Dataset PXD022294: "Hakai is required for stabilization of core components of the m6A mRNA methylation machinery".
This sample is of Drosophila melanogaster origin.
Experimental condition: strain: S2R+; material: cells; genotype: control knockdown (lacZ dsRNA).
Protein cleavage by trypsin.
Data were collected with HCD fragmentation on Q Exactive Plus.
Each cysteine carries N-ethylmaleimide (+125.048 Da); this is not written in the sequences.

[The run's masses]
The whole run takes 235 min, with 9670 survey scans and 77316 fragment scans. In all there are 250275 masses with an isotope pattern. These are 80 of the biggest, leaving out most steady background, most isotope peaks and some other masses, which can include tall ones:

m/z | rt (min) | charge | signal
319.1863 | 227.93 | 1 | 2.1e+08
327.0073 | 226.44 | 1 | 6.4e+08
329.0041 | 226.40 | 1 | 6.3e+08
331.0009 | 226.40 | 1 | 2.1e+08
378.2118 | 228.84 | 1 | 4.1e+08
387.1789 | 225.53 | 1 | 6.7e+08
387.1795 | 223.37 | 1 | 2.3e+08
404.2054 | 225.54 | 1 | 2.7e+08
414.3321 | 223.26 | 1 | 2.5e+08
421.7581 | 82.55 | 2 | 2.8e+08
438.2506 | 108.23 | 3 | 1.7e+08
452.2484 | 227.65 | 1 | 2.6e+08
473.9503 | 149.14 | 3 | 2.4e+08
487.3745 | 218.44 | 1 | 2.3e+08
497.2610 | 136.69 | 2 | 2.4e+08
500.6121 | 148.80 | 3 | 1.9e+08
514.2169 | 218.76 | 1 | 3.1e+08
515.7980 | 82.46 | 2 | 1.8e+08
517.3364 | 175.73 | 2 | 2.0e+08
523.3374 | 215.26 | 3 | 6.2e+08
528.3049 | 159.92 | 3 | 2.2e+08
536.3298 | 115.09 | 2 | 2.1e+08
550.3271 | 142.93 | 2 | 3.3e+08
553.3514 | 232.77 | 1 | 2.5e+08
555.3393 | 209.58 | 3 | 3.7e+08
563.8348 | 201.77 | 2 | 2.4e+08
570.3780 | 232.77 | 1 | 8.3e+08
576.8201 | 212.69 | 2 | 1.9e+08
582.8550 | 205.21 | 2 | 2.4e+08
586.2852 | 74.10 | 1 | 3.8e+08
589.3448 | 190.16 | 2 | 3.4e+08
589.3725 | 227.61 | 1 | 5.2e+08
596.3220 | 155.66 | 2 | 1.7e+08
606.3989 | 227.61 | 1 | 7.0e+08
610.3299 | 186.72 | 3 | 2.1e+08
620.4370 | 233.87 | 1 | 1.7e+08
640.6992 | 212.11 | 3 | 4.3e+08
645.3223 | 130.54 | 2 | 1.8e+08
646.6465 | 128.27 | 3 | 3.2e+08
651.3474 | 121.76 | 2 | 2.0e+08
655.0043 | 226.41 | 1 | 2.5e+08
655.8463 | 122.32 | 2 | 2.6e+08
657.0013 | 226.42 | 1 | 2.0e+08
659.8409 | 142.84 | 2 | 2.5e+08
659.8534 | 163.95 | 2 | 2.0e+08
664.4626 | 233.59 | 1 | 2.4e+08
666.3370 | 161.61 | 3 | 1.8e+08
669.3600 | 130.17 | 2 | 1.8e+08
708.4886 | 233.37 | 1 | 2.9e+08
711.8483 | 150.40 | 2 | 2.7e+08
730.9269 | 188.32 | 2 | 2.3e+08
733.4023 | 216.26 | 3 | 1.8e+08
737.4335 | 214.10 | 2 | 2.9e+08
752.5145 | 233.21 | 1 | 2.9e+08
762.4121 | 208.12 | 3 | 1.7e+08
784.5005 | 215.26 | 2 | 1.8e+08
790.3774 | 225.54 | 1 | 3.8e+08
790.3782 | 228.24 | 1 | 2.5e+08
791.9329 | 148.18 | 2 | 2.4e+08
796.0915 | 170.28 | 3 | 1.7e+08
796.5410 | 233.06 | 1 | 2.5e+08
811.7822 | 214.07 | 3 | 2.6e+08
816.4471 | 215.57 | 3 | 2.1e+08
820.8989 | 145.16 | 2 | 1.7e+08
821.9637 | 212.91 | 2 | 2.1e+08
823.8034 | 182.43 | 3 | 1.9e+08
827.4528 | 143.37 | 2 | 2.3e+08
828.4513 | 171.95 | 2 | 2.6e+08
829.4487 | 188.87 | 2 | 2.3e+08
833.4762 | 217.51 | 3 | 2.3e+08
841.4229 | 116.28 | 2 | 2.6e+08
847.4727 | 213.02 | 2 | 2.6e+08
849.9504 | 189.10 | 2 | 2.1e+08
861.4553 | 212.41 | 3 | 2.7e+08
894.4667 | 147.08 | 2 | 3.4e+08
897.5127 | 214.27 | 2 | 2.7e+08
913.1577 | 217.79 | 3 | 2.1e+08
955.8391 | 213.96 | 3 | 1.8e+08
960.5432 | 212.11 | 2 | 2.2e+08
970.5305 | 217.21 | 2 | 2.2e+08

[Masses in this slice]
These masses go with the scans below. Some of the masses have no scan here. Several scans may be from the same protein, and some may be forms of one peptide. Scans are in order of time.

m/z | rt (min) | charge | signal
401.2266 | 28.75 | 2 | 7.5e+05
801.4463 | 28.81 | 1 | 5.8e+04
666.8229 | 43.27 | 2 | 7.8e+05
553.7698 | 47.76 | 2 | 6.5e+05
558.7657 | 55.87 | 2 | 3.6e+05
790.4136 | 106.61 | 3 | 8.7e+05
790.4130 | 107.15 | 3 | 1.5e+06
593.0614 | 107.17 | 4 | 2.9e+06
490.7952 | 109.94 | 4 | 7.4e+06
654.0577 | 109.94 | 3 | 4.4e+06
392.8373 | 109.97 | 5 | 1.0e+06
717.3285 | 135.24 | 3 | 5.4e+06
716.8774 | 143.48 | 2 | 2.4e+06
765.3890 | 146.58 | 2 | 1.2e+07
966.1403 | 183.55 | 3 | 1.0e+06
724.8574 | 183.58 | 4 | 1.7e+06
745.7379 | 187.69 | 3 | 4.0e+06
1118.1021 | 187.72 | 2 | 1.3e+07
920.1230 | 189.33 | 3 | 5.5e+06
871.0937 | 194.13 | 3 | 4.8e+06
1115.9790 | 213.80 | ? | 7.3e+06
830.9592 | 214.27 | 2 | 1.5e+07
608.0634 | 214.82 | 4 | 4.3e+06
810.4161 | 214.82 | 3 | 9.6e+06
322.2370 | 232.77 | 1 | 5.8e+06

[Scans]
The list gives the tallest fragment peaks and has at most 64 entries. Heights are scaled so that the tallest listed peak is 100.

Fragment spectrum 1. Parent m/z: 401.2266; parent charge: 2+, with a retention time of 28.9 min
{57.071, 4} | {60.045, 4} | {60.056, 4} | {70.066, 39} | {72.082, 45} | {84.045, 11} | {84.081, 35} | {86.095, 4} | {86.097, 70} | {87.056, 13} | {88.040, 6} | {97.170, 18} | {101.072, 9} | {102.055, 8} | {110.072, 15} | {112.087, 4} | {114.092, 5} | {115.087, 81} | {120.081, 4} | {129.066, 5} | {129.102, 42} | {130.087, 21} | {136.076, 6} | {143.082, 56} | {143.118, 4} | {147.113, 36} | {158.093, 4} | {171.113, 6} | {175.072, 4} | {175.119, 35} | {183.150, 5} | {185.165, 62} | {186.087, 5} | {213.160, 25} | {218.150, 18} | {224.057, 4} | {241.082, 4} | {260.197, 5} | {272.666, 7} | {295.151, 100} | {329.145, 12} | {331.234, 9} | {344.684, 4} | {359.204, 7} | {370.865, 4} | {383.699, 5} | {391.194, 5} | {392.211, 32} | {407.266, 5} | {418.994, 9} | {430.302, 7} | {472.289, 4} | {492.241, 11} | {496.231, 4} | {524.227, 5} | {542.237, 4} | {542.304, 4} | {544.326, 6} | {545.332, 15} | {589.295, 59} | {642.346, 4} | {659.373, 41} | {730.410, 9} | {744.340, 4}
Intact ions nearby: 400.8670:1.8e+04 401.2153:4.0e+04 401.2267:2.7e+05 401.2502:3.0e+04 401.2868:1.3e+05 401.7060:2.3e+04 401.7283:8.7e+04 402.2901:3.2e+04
Fragment matches: y1 +K 147.113, y2 +A 218.150, y3 +I 331.234, y4 +V 430.302, y5 +D 545.332, y6 +N 659.373, y7 +A 730.410, b2 +AA 143.082, y1-18 129.102, y1-17 130.087, y6-17 642.346, a2 115.087, int. NDV 329.145, immonium V 72.082, immonium K-17 84.081, immonium L/I 86.097, immonium N 87.056, immonium D 88.040
Proposed sequence: AANDVIAK
How sure: firm
Source protein: Short stop, isoform H (shot, A1Z9J3)

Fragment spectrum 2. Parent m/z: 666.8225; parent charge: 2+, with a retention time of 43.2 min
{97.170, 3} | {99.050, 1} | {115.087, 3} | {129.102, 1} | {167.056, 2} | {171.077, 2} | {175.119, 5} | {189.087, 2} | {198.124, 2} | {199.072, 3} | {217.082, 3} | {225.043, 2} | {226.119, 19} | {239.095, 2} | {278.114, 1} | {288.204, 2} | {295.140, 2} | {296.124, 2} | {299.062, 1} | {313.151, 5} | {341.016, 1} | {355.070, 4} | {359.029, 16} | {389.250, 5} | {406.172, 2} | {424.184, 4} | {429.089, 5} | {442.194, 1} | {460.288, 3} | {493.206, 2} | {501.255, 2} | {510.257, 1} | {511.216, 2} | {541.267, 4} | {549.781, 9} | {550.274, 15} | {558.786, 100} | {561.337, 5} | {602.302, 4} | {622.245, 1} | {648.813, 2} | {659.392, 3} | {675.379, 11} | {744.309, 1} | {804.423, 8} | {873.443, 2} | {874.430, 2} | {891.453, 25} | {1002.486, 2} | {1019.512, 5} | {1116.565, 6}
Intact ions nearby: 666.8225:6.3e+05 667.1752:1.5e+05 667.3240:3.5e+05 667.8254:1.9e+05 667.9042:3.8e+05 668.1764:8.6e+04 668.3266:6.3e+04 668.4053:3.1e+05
Fragment matches: y1 +R 175.119, y2 +L 288.204, y3 +T 389.250, y4 +A 460.288, y5 +T 561.337, y6 +N 675.379, y7 +E 804.423, y8 +S 891.453, y9 +Q 1019.512, y9^2+ 510.257, y10 +P 1116.565, y10^2+ 558.786, y11^2+ +S 602.302, b2 +ES 217.082, b4 +PQ 442.194, y8-18 873.443, y8-17 874.430, y9-17 1002.486, y9-18^2+ 501.255, y10-18^2+ 549.781, y10-17^2+ 550.274, b2-18 199.072, b3-18 296.124, b4-18 424.184, b5-18 511.216, a2 189.087, int. PQ-28 198.124, int. PQ 226.119, int. SPQ-18 295.140, int. SPQ 313.151
Proposed sequence: ESPQSENTATLR
How sure: firm
Source protein: Short stop, isoform H (shot, A1Z9J3)

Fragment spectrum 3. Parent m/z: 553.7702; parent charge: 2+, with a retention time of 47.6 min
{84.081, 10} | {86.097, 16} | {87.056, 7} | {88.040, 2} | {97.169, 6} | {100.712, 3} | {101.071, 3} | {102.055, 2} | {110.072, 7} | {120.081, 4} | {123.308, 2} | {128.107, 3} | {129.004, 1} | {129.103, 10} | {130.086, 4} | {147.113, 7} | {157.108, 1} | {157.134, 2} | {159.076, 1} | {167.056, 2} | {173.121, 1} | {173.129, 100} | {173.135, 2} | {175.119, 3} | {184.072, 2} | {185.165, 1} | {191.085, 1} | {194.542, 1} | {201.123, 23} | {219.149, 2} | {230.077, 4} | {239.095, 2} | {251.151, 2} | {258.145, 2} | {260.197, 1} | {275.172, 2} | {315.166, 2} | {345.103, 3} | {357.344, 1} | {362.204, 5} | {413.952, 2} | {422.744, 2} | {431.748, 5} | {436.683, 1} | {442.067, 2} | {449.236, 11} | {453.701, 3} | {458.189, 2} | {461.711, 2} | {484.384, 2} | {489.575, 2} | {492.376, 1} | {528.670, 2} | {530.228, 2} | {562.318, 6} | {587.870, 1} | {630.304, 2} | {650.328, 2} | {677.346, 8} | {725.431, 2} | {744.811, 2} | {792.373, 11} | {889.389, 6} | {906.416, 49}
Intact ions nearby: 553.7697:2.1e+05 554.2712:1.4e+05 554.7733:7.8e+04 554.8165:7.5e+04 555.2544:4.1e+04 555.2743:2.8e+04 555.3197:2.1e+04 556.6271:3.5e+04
Fragment matches: y1 +K 147.113, y2 +Q 275.172, y3 +S 362.204, y4 +S 449.236, y5 +I 562.318, y6 +D 677.346, y7 +D 792.373, y8 +N 906.416, b2 +SI 201.123, b3 +N 315.166, y1-18 129.103, y1-17 130.086, y2-17 258.145, y8-17 889.389, a2 173.129, int. ND 230.077, int. NDD 345.103, int. INDD 458.189, immonium K-17 84.081, immonium L/I 86.097, immonium N 87.056, immonium D 88.040, immonium Q 101.071
Proposed sequence: SINDDISSQK
How sure: firm
Source protein: Short stop, isoform H (shot, A1Z9J3)

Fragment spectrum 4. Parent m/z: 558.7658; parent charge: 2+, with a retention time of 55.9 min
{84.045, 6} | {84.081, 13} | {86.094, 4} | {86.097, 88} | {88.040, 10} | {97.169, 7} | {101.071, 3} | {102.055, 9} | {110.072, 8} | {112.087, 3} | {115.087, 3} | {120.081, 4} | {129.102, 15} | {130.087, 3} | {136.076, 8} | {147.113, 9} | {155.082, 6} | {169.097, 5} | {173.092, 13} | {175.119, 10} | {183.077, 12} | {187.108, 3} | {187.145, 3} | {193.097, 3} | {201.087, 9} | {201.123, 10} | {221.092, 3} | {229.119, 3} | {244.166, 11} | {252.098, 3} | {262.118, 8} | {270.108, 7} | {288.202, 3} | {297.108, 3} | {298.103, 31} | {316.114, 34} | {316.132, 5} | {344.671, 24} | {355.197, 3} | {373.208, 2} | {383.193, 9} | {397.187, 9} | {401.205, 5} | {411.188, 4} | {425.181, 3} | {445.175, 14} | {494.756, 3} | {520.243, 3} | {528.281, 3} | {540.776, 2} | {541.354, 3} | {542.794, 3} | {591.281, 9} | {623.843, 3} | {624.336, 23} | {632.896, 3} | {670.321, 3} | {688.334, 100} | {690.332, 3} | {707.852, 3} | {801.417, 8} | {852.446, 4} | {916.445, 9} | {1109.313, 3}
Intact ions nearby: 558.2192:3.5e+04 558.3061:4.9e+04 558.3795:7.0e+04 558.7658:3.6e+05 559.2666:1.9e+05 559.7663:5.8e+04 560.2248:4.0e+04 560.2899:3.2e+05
Fragment matches: y1 +K 147.113, y2 +P 244.166, y3 +E 373.208, y4 +M(ox) 520.243, y5 +A 591.281, y6 +P 688.334, y6^2+ 344.671, y7 +L 801.417, y8 +D 916.445, b2 +EA 201.087, b3 +D 316.114, y1-18 129.102, y1-17 130.087, y3-18 355.197, y6-64 624.336, y6-18 670.321, y8-64 852.446, b2-18 183.077, b3-18 298.103, b4-18 411.188, a1 102.055, a2 173.092, int. PA 169.097, int. DL-28 201.123, int. DL 229.119, int. PAM(ox) 316.132, int. PAM(ox)E 445.175, immonium E-18 84.045, immonium K-17 84.081, immonium L/I 86.097, immonium D 88.040
Proposed sequence: EADLPAM(ox)EPK
How sure: firm
Source protein: Short stop, isoform H (shot, A1Z9J3)

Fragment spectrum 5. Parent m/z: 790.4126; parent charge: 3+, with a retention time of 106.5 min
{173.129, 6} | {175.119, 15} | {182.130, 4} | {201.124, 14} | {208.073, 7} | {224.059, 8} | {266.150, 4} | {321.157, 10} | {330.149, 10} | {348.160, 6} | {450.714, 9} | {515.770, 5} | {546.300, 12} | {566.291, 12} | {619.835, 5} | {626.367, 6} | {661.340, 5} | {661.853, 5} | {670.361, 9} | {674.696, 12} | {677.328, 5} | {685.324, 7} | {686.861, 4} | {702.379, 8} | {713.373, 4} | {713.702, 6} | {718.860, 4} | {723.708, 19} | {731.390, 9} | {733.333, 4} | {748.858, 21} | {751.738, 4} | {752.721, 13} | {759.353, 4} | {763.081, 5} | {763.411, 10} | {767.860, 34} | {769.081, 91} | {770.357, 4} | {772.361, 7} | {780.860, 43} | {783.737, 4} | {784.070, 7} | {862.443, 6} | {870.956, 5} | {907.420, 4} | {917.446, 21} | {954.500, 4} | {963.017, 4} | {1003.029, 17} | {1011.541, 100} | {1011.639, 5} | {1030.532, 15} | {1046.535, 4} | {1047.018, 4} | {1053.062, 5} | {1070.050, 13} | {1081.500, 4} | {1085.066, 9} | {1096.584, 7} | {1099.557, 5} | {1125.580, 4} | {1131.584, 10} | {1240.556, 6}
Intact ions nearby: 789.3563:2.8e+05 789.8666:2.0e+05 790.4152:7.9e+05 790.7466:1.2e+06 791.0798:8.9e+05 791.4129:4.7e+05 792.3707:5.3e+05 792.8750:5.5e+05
Fragment matches: y1 +R 175.119, y4 +KNE 546.300, y7 +QQD 917.446, y8 +L 1030.532, y8^2+ 515.770, y9 +T 1131.584, y9^2+ 566.291, y11^2+ +QI 686.861, y14^2+ +RPD 870.956, y16^2+ +AL 963.017, y17^2+ +P 1011.541, y17^3+ 674.696, y18^2+ +M(ox) 1085.066, y18^3+ 723.708, y19^3+ +S 752.721, b2 +LS 201.124, b3 +M(ox) 348.160, b10 1125.580, b11^2+ +I 619.835, b12^2+ +T 670.361, y6-17 772.361, y7-17^2+ 450.714, y14-17^2+ 862.443, y16-17^2+ 954.500, y17-17^2+ 1003.029, y18-64^2+ 1053.062, b3-18 330.149, b12-17^2+ 661.853, a2 173.129, prec-64^3+ 769.081
Proposed sequence: LSM(ox)PALRPDQITLQQDKNER
How sure: firm
Source protein: Short stop, isoform H (shot, A1Z9J3)

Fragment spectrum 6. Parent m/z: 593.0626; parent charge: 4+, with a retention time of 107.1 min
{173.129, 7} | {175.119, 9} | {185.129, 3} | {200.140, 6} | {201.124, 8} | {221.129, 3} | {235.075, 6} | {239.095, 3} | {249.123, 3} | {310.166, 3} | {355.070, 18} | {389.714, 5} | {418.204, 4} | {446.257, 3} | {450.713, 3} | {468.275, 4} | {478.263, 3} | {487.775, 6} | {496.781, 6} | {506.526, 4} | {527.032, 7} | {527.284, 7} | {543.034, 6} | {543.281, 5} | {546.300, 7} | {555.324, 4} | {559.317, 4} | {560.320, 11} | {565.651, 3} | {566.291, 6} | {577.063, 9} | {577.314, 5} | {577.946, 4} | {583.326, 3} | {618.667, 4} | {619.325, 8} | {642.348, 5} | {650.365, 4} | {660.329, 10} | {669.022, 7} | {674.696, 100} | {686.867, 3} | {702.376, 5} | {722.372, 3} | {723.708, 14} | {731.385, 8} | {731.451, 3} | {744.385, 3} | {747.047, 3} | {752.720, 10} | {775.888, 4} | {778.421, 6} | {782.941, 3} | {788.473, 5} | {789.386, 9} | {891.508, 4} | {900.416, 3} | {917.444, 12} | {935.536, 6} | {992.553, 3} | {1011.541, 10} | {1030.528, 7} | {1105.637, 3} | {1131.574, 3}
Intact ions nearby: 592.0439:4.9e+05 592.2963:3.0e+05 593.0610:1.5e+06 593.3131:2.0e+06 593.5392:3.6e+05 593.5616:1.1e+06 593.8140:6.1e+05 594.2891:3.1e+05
The same neutral mass as scan 5, at another charge. Recurring here: scan 5's y8, y9, y9^2+, y11^2+, y17^2+, y17^3+, y18^3+ and y19^3+.
Fragment matches: y1 +R 175.119, y3 +NE 418.204, y4 +K 546.300, y6 +QD 789.386, y7 +Q 917.444, y8 +L 1030.528, y9 +T 1131.574, y9^2+ 566.291, y11^2+ +QI 686.867, y15^3+ 618.667, y16^3+ +A 642.348, y17^2+ +P 1011.541, y17^3+ 674.696, y18^3+ +M(ox) 723.708, y18^4+ 543.034, y19^3+ +S 752.720, b2 +LS 201.124, y7-17 900.416, y7-17^2+ 450.713, a2 173.129, prec-64^4+ 577.063, int. AL 185.129, int. SM(ox) 235.075, int. PALRPD 650.365, y18^4+ isotope 543.281, prec-64^4+ isotope 577.314
Proposed sequence: LSM(ox)PALRPDQITLQQDKNER
How sure: firm
Source protein: Short stop, isoform H (shot, A1Z9J3)

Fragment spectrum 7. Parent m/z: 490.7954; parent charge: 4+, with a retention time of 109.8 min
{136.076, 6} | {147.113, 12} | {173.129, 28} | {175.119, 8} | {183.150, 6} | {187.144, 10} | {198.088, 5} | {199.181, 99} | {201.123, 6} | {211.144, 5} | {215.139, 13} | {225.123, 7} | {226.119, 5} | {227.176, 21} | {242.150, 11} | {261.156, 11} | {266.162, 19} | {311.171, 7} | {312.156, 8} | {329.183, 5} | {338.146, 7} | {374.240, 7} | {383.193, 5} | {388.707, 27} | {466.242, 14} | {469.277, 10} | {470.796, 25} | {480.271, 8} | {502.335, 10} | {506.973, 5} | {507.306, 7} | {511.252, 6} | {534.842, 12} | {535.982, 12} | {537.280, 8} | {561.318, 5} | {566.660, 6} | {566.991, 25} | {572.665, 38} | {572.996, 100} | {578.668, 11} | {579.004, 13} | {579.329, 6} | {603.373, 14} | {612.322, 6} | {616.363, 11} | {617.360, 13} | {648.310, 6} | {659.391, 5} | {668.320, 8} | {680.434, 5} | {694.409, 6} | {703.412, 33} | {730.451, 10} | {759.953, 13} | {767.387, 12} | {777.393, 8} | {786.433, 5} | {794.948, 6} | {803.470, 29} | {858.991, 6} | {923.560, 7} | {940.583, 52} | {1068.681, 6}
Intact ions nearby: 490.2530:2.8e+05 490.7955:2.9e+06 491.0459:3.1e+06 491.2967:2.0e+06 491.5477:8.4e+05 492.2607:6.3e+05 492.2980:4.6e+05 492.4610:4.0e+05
Fragment matches: y1 +K 147.113, y2 +N 261.156, y3 +L 374.240, y4 +K 502.335, y5 +D 617.360, y6 +L 730.451, y8 +PL 940.583, y8^2+ 470.796, y9 +K 1068.681, y9^2+ 534.842, y10^2+ +H 603.373, y12^2+ +AE 703.412, y12^3+ 469.277, y13^2+ +I 759.953, y13^3+ 506.973, y14^2+ +S 803.470, y14^3+ 535.982, y15^3+ +Q 578.668, y16^3+ +L 616.363, b2 +LL 227.176, y8-17 923.560, y12-18^2+ 694.409, y15-17^2+ 858.991, a2 199.181, int. SI-28 173.129, int. PL-28 183.150, int. SI 201.123, int. PL 211.144, int. LQ 242.150, int. HK 266.162, int. LQS-18 311.171, int. LQS 329.183, int. AEH 338.146, int. AEHK 466.242, int. PLLDKL 680.434, y13^3+ isotope 507.306, y15^3+ isotope 579.004
Proposed sequence: LLQSIAEHKPLLDKLNK
How sure: firm
Source protein: Short stop, isoform H (shot, A1Z9J3)

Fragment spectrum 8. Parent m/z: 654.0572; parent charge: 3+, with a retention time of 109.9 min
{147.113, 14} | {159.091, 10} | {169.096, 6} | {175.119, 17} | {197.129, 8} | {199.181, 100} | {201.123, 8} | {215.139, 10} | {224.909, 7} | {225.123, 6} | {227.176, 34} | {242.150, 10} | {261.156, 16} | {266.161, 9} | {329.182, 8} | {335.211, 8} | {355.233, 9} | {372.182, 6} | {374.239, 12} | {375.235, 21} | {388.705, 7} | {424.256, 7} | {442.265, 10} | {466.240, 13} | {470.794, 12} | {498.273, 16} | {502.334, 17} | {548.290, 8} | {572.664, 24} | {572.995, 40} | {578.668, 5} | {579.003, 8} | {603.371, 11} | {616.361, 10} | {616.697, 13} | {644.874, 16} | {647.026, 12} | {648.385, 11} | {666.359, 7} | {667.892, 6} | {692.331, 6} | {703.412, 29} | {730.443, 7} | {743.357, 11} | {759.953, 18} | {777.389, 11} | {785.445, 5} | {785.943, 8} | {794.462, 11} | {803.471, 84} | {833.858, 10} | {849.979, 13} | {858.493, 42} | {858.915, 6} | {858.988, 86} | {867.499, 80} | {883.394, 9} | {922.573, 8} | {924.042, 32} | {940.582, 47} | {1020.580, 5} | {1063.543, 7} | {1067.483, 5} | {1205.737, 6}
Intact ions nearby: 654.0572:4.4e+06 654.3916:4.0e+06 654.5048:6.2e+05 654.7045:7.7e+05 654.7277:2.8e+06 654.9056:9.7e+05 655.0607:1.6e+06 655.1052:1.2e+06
Same neutral mass as scan 7, at another charge and at about the same time. Recurring here: that scan's y8, y8^2+, y10^2+, y12^2+, y13^2+, y14^2+, y15^3+ and y16^3+.
Fragment matches: y1 +K 147.113, y2 +N 261.156, y3 +L 374.239, y4 +K 502.334, y6 +LD 730.443, y8 +PL 940.582, y8^2+ 470.794, y10 +HK 1205.737, y10^2+ 603.371, y11^2+ +E 667.892, y12^2+ +A 703.412, y13^2+ +I 759.953, y14^2+ +S 803.471, y15^2+ +Q 867.499, y15^3+ 578.668, y16^2+ +L 924.042, y16^3+ 616.361, b2 +LL 227.176, b3 +Q 355.233, b4 +S 442.265, b9 1020.580, y8-18 922.573, y14-18^2+ 794.462, y15-18^2+ 858.493, y15-17^2+ 858.988, b4-18 424.256, b14-17^2+ 785.445, a2 199.181, prec-17^3+ 648.385, int. SI 201.123, int. LQ 242.150, int. HK 266.161, int. LQS 329.182, int. AEHK 466.240, y15^3+ isotope 579.003, y16^3+ isotope 616.697, b14-17^2+ isotope 785.943
Proposed sequence: LLQSIAEHKPLLDKLNK
How sure: firm
Source protein: Short stop, isoform H (shot, A1Z9J3)

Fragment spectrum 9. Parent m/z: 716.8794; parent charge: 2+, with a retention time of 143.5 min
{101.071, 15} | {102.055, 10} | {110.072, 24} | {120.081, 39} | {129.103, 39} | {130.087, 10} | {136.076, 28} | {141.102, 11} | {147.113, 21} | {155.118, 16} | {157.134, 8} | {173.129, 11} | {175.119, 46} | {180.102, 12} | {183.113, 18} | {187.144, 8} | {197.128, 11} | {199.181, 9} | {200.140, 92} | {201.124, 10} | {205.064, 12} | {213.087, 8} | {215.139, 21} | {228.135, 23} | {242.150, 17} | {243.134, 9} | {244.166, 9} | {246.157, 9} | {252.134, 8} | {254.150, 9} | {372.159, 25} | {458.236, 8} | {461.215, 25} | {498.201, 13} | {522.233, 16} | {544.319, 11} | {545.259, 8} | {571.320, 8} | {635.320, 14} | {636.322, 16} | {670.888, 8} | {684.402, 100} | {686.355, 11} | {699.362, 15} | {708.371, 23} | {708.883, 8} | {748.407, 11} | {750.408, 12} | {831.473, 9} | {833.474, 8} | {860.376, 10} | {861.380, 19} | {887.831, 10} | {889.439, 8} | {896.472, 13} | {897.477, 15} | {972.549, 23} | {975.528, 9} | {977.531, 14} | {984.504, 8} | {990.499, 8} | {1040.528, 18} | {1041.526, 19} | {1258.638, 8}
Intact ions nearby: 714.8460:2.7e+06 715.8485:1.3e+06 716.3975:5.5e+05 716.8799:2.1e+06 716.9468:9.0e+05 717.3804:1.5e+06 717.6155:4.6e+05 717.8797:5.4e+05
Fragment matches: -
Proposed sequence: unknown

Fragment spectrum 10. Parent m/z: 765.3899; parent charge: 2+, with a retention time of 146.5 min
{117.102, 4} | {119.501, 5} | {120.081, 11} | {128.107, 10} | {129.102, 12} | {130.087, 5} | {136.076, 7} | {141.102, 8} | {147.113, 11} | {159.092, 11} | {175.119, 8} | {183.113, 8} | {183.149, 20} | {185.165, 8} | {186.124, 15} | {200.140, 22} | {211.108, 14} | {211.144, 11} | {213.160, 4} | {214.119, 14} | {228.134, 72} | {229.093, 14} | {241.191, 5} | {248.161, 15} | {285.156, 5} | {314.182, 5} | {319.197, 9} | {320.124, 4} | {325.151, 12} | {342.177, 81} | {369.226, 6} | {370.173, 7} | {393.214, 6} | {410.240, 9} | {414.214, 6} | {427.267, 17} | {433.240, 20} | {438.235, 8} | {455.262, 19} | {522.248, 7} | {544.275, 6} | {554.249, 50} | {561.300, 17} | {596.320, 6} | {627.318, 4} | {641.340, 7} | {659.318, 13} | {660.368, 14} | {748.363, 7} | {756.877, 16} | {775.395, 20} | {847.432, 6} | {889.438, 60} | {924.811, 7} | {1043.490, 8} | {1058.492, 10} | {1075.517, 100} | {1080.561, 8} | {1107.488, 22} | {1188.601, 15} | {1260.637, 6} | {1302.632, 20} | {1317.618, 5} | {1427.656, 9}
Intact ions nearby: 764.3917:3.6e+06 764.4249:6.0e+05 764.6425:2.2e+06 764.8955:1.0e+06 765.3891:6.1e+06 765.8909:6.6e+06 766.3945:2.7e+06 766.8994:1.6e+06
Fragment matches: y1 +K 147.113, y2 +T 248.161, y3 +A 319.197, y4 +N 433.240, y5 +Q 561.300, y6 +V 660.368, y7 +D 775.395, y8 +N 889.438, y9 +W 1075.517, y10 +L 1188.601, b2 +LN 228.134, b3 +N 342.177, b4 +L 455.262, b5 +W 641.340, y1-18 129.102, y1-17 130.087, y5-17 544.275, y9-17 1058.492, b2-17 211.108, b3-17 325.151, b4-17 438.235, a2 200.140, a3 314.182, a4 427.267, prec-17^2+ 756.877, int. NN 229.093, int. NLW 414.214, immonium W 159.092
Proposed sequence: LNNLWNDVQNATK
How sure: firm
Source protein: Short stop, isoform H (shot, A1Z9J3)

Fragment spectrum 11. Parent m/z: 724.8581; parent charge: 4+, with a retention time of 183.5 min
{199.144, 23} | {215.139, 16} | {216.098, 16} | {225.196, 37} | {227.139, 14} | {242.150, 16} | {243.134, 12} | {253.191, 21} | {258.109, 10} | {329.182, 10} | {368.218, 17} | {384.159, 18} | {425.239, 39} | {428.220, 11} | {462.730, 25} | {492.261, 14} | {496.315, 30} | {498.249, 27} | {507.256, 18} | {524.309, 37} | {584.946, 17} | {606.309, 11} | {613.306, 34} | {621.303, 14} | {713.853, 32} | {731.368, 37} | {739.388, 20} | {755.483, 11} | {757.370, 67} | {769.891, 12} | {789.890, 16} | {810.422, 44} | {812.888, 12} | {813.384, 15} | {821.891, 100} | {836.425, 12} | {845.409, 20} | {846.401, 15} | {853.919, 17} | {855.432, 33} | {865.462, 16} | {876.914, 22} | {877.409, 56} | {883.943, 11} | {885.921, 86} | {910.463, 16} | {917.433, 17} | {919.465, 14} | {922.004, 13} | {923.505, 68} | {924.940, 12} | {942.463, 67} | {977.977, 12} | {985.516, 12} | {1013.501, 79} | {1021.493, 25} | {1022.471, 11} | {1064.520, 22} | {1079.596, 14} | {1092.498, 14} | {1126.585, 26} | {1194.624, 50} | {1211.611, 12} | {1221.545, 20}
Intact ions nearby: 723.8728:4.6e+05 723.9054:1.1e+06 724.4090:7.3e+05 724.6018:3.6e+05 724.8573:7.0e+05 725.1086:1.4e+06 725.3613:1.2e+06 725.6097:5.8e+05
Fragment matches: y4 492.261, y5 +E 621.303, y10 1211.611, y10^2+ 606.309, y12^2+ +SQ 713.853, y13^2+ +S 757.370, y14^2+ +E 821.891, y15^2+ +Q 885.921, y17^2+ +AL 977.977, y18^2+ +S 1021.493, b5 613.306, b7 +LE 855.432, b7^2+ 428.220, b8 +S 942.463, b9 +A 1013.501, b9^2+ 507.256, b10 +L 1126.585, y14-64^2+ 789.890, y14-18^2+ 812.888, y14-17^2+ 813.384, y15-64^2+ 853.919, y15-18^2+ 876.914, y15-17^2+ 877.409, b8-18^2+ 462.730, b9-18^2+ 498.249, int. LE-28 215.139, int. SQ 216.098, int. LQ 242.150, int. LE 243.134, int. QE 258.109
Proposed sequence: ERQQALESALQESSQFSDKLEGM(ox)LR
How sure: firm
Source protein: Short stop, isoform H (shot, A1Z9J3)

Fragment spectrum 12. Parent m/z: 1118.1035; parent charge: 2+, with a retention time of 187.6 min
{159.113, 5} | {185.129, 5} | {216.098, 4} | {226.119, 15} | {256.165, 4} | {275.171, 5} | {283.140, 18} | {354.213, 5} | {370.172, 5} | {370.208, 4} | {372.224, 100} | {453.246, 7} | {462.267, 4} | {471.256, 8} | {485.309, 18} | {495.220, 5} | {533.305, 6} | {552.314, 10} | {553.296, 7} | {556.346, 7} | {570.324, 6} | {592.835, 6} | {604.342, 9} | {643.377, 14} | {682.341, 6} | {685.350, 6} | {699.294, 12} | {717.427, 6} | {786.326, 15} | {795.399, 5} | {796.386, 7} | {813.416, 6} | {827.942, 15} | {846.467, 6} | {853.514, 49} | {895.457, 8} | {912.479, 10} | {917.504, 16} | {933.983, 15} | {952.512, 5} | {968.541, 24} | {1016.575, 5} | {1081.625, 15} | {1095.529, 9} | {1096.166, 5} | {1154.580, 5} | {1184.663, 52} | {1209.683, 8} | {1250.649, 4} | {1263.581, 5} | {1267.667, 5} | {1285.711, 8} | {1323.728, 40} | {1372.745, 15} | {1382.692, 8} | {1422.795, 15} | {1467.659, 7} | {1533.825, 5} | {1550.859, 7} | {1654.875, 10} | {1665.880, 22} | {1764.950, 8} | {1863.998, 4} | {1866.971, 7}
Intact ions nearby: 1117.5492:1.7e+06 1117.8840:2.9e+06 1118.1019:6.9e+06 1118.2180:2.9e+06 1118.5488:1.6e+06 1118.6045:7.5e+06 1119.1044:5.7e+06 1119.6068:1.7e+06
Fragment matches: y2 +QK 275.171, y3 +P 372.224, y4 +L 485.309, y5 +A 556.346, y6 +S 643.377, y8 +PL 853.514, y9 +D 968.541, y10 +L 1081.625, y11 +Q 1209.683, y12 +N 1323.728, y13 +V 1422.795, y14 +Q 1550.859, y15 +D 1665.880, y16 +V 1764.950, b2 +AL 185.129, b3 +A 256.165, b4 +N 370.208, b5 +T 471.256, b6 +V 570.324, b7 +D 685.350, b8 +Q 813.416, b9 +V 912.479, b11 +NQ 1154.580, b12 +L 1267.667, b13 +D 1382.692, b18 1863.998, y3-18 354.213, y14-17 1533.825, b5-18 453.246, b6-18 552.314, b6-17 553.296, b8-18 795.399, b8-17 796.386, b9-17 895.457, b12-17 1250.649, int. NT 216.098, int. PQ 226.119
Proposed sequence: ALANTVDQVNQLDPLSALPQK
How sure: firm
Source protein: Short stop, isoform H (shot, A1Z9J3)

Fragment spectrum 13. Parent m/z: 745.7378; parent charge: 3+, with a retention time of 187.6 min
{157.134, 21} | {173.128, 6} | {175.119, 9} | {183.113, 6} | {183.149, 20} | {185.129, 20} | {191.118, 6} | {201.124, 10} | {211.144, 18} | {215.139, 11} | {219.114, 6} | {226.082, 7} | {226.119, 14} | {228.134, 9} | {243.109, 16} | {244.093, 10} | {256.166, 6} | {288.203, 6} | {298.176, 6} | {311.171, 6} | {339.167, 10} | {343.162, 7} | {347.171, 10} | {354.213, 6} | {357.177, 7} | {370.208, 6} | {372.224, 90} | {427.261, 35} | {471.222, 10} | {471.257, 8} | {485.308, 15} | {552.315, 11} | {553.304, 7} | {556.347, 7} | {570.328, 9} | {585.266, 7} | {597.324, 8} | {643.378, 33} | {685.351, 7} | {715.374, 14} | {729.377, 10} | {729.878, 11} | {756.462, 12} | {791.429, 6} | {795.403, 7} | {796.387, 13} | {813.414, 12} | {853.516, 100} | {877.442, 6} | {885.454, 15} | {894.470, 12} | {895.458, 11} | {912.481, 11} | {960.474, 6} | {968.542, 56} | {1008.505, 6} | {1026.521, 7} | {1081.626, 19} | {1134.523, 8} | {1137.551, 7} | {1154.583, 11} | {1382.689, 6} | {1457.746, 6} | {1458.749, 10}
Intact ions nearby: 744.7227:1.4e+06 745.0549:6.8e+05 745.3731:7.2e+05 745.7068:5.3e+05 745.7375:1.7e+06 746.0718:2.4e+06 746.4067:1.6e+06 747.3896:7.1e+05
The same neutral mass as scan 12, in a different charge state and at about the same time. Recurring here: scan 12's b13, y3, y4, y5, y6, y8, y9 and y10.
Fragment matches: y3 +PQK 372.224, y4 +L 485.308, y5 +A 556.347, y6 +S 643.378, y7 +L 756.462, y8 +P 853.516, y8^2+ 427.261, y9 +D 968.542, y10 +L 1081.626, b2 +AL 185.129, b3 +A 256.166, b4 +N 370.208, b5 +T 471.257, b6 +V 570.328, b7 +D 685.351, b8 +Q 813.414, b9 +V 912.481, b10 +N 1026.521, b11 +Q 1154.583, b13 +LD 1382.689, y3-18 354.213, b6-18 552.315, b6-17 553.304, b8-18 795.403, b8-17 796.387, b9-18 894.470, b9-17 895.458, b10-18 1008.505, b11-17 1137.551, a2 157.134, int. TV-28 173.128, int. TV-18 183.113, int. PL-28 183.149, int. TV 201.124, int. PL 211.144, int. PQ 226.119, int. QV 228.134, int. NQ 243.109, int. DQ 244.093, int. PLS 298.176, int. VDQ 343.162, int. QLD 357.177, int. NQLD 471.222
Proposed sequence: ALANTVDQVNQLDPLSALPQK
How sure: firm
Source protein: Short stop, isoform H (shot, A1Z9J3)

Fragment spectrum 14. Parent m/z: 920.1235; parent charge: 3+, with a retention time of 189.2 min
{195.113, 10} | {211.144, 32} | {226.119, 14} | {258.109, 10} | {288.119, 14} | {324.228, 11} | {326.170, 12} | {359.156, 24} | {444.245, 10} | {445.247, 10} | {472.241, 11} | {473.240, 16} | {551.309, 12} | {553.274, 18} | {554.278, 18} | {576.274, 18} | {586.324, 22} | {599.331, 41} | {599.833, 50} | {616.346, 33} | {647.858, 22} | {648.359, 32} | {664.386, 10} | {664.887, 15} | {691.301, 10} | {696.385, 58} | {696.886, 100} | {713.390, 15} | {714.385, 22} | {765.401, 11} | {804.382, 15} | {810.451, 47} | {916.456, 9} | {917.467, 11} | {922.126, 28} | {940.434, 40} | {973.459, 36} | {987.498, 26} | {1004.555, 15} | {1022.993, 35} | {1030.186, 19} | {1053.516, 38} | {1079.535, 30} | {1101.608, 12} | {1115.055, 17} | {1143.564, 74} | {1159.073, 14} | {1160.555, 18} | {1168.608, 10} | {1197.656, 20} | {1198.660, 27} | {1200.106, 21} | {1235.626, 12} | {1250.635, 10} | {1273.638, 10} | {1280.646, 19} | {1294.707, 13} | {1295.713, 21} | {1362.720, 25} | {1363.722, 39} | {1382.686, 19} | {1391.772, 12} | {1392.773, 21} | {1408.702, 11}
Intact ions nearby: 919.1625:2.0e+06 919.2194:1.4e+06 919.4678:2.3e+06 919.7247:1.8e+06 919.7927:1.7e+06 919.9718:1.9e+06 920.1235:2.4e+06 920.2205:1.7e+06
Fragment matches: y5 576.274, y6 +D 691.301, y7 +L 804.382, y8 +I 917.467, y10 +NE 1160.555, y11 +I 1273.638, y14^2+ +GAK 765.401, y18^2+ 973.459, y19^2+ +V 1022.993, y20^2+ +L 1079.535, y21^2+ +A 1115.055, y22^2+ +G 1143.564, y23^2+ +L 1200.106, y24^2+ +A 1235.626, b3 +TGE 288.119, b4 +A 359.156, b5 +L 472.241, b8 +GAL 713.390, a5 444.245, int. GEA 258.109
Proposed sequence: TGEALGALVADDDGAKINEILDTDNAR selected as M+1
How sure: firm
Source protein: Short stop, isoform H (shot, A1Z9J3)

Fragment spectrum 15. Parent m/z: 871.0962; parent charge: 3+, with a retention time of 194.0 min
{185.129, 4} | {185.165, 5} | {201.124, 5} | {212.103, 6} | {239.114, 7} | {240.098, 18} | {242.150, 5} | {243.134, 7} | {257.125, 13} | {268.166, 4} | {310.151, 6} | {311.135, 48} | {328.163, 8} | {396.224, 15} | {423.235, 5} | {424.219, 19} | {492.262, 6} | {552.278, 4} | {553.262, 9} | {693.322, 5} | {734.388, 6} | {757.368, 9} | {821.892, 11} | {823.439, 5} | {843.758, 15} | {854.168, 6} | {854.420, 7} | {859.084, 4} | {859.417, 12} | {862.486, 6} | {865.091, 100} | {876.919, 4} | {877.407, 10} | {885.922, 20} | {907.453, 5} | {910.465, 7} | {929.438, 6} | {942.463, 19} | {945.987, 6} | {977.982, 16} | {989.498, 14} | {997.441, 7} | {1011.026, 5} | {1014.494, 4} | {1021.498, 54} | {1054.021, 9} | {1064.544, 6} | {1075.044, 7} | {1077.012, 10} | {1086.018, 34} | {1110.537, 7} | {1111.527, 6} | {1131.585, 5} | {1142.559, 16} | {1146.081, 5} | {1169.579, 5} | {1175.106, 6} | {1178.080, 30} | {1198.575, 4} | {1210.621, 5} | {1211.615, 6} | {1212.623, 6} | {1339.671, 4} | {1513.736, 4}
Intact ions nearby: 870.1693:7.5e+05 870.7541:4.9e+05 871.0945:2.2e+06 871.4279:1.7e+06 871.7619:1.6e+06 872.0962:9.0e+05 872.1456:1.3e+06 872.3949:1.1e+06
Compared with scan 11, the neutral mass is about 285.14 Da lighter. Recurring here: scan 11's y4, y10, y13^2+, y14^2+, y15^2+, y17^2+ and y18^2+. Moved by the same mass: scan 11's b5 to 328.163 (b3 here).
Fragment matches: y4 492.262, y6 +LE 734.388, y7 +K 862.486, y9 +SD 1064.544, y10 +F 1211.615, y11 +Q 1339.671, y13 +SS 1513.736, y13^2+ 757.368, y14^2+ +E 821.892, y15^2+ +Q 885.922, y16^2+ +L 942.463, y17^2+ +A 977.982, y18^2+ +S 1021.498, y19^2+ +E 1086.018, y20^2+ +L 1142.559, y21^2+ +A 1178.080, b2 +QQ 257.125, b3 +A 328.163, y15-18^2+ 876.919, y15-17^2+ 877.407, y16-64^2+ 910.465, y17-64^2+ 945.987, y18-64^2+ 989.498, y19-64^2+ 1054.021, y19-18^2+ 1077.012, y21-64^2+ 1146.081, b2-18 239.114, b2-17 240.098, b3-18 310.151, b3-17 311.135, b4-18 423.235, b4-17 424.219, b5-18 552.278, b5-17 553.262, b8-18 823.439, prec-18^3+ 865.091, int. AL 185.129, int. LQ 242.150, int. LE 243.134, y10 isotope 1212.623
Proposed sequence: QQALESALQESSQFSDKLEGM(ox)LR
How sure: firm
Source protein: Short stop, isoform H (shot, A1Z9J3)

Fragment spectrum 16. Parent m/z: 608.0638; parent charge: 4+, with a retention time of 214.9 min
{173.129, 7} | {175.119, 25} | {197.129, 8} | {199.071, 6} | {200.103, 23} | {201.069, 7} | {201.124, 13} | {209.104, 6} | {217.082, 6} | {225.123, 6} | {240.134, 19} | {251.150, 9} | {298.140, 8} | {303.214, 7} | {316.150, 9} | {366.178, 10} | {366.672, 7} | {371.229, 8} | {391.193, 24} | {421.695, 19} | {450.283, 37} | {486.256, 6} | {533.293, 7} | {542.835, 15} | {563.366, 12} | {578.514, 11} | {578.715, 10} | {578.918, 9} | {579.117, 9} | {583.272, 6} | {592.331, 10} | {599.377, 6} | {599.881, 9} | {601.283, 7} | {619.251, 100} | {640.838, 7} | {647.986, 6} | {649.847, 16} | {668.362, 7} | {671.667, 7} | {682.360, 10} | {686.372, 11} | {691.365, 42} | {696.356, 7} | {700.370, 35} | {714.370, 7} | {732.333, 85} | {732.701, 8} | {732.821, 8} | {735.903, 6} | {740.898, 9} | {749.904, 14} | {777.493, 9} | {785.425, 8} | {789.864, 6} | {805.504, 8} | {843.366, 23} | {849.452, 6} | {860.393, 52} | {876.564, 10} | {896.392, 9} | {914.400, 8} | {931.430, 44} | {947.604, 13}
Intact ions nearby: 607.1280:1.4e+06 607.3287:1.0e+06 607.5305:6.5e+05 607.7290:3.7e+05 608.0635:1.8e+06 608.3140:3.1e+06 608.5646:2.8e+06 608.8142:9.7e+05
Fragment matches: y1 +R 175.119, y3 +SE 391.193, y4 +C 619.251, y5 +L 732.333, y5^2+ 366.672, y6 +Q 860.393, y7 +A 931.430, b3 +EKL 371.229, b4 +D 486.256, b5 +D 601.283, b6 +L 714.370, b10^2+ 592.331, b11^2+ +D 649.847, b12^2+ +T 700.370, b13^2+ +V 749.904, b14^2+ +A 785.425, b15^2+ +Q 849.452, y6-17 843.366, y6-18^2+ 421.695, y7-17 914.400, b2-18 240.134, b5-18 583.272, b6-18 696.356, b11-18^2+ 640.838, b12-18^2+ 691.365, b13-18^2+ 740.898, a6 686.372, int. TV-28 173.129, int. DT-18 199.071, int. AQ 200.103, int. TV 201.124, int. DT 217.082, int. VDT-18 298.140, int. VDT 316.150
Proposed sequence: EKLDDLKEIVDTVAQLCSER
How sure: firm
Source protein: Short stop, isoform H (shot, A1Z9J3)

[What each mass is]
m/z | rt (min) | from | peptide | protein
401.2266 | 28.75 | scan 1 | AANDVIAK | shot
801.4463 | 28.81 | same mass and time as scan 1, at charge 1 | AANDVIAK | shot
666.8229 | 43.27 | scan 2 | ESPQSENTATLR | shot
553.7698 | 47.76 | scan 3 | SINDDISSQK | shot
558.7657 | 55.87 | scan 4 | EADLPAM(ox)EPK | shot
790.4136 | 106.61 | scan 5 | LSM(ox)PALRPDQITLQQDKNER | shot
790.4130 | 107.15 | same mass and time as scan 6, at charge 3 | LSM(ox)PALRPDQITLQQDKNER | shot
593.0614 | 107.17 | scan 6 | LSM(ox)PALRPDQITLQQDKNER | shot
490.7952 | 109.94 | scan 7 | LLQSIAEHKPLLDKLNK | shot
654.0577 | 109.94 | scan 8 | LLQSIAEHKPLLDKLNK | shot
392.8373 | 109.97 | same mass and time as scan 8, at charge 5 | LLQSIAEHKPLLDKLNK | shot
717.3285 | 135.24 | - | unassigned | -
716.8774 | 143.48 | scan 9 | unassigned | -
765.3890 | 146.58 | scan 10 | LNNLWNDVQNATK | shot
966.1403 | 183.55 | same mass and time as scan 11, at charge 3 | ERQQALESALQESSQFSDKLEGM(ox)LR | shot
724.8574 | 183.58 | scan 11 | ERQQALESALQESSQFSDKLEGM(ox)LR | shot
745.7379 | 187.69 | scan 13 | ALANTVDQVNQLDPLSALPQK | shot
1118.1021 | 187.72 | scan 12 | ALANTVDQVNQLDPLSALPQK | shot
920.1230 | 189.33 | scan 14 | TGEALGALVADDDGAKINEILDTDNAR selected as M+1 | shot
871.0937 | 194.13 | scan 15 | QQALESALQESSQFSDKLEGM(ox)LR | shot
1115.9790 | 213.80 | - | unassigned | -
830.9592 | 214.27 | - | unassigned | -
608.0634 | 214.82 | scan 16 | EKLDDLKEIVDTVAQLCSER | shot
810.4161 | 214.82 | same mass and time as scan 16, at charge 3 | EKLDDLKEIVDTVAQLCSER | shot
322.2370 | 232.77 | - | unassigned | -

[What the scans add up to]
- Scans 1, 2, 3, 4, 5, 6, 7, 8, 10, 11, 12, 13, 14, 15 and 16: 12 peptides of Short stop, isoform H (shot, A1Z9J3). These scans cover residues 7003-7012, 7023-7032, 7048-7079, 7114-7177, 7187-7232, 7260-7267 and 7286-7298 of its 8805 residues.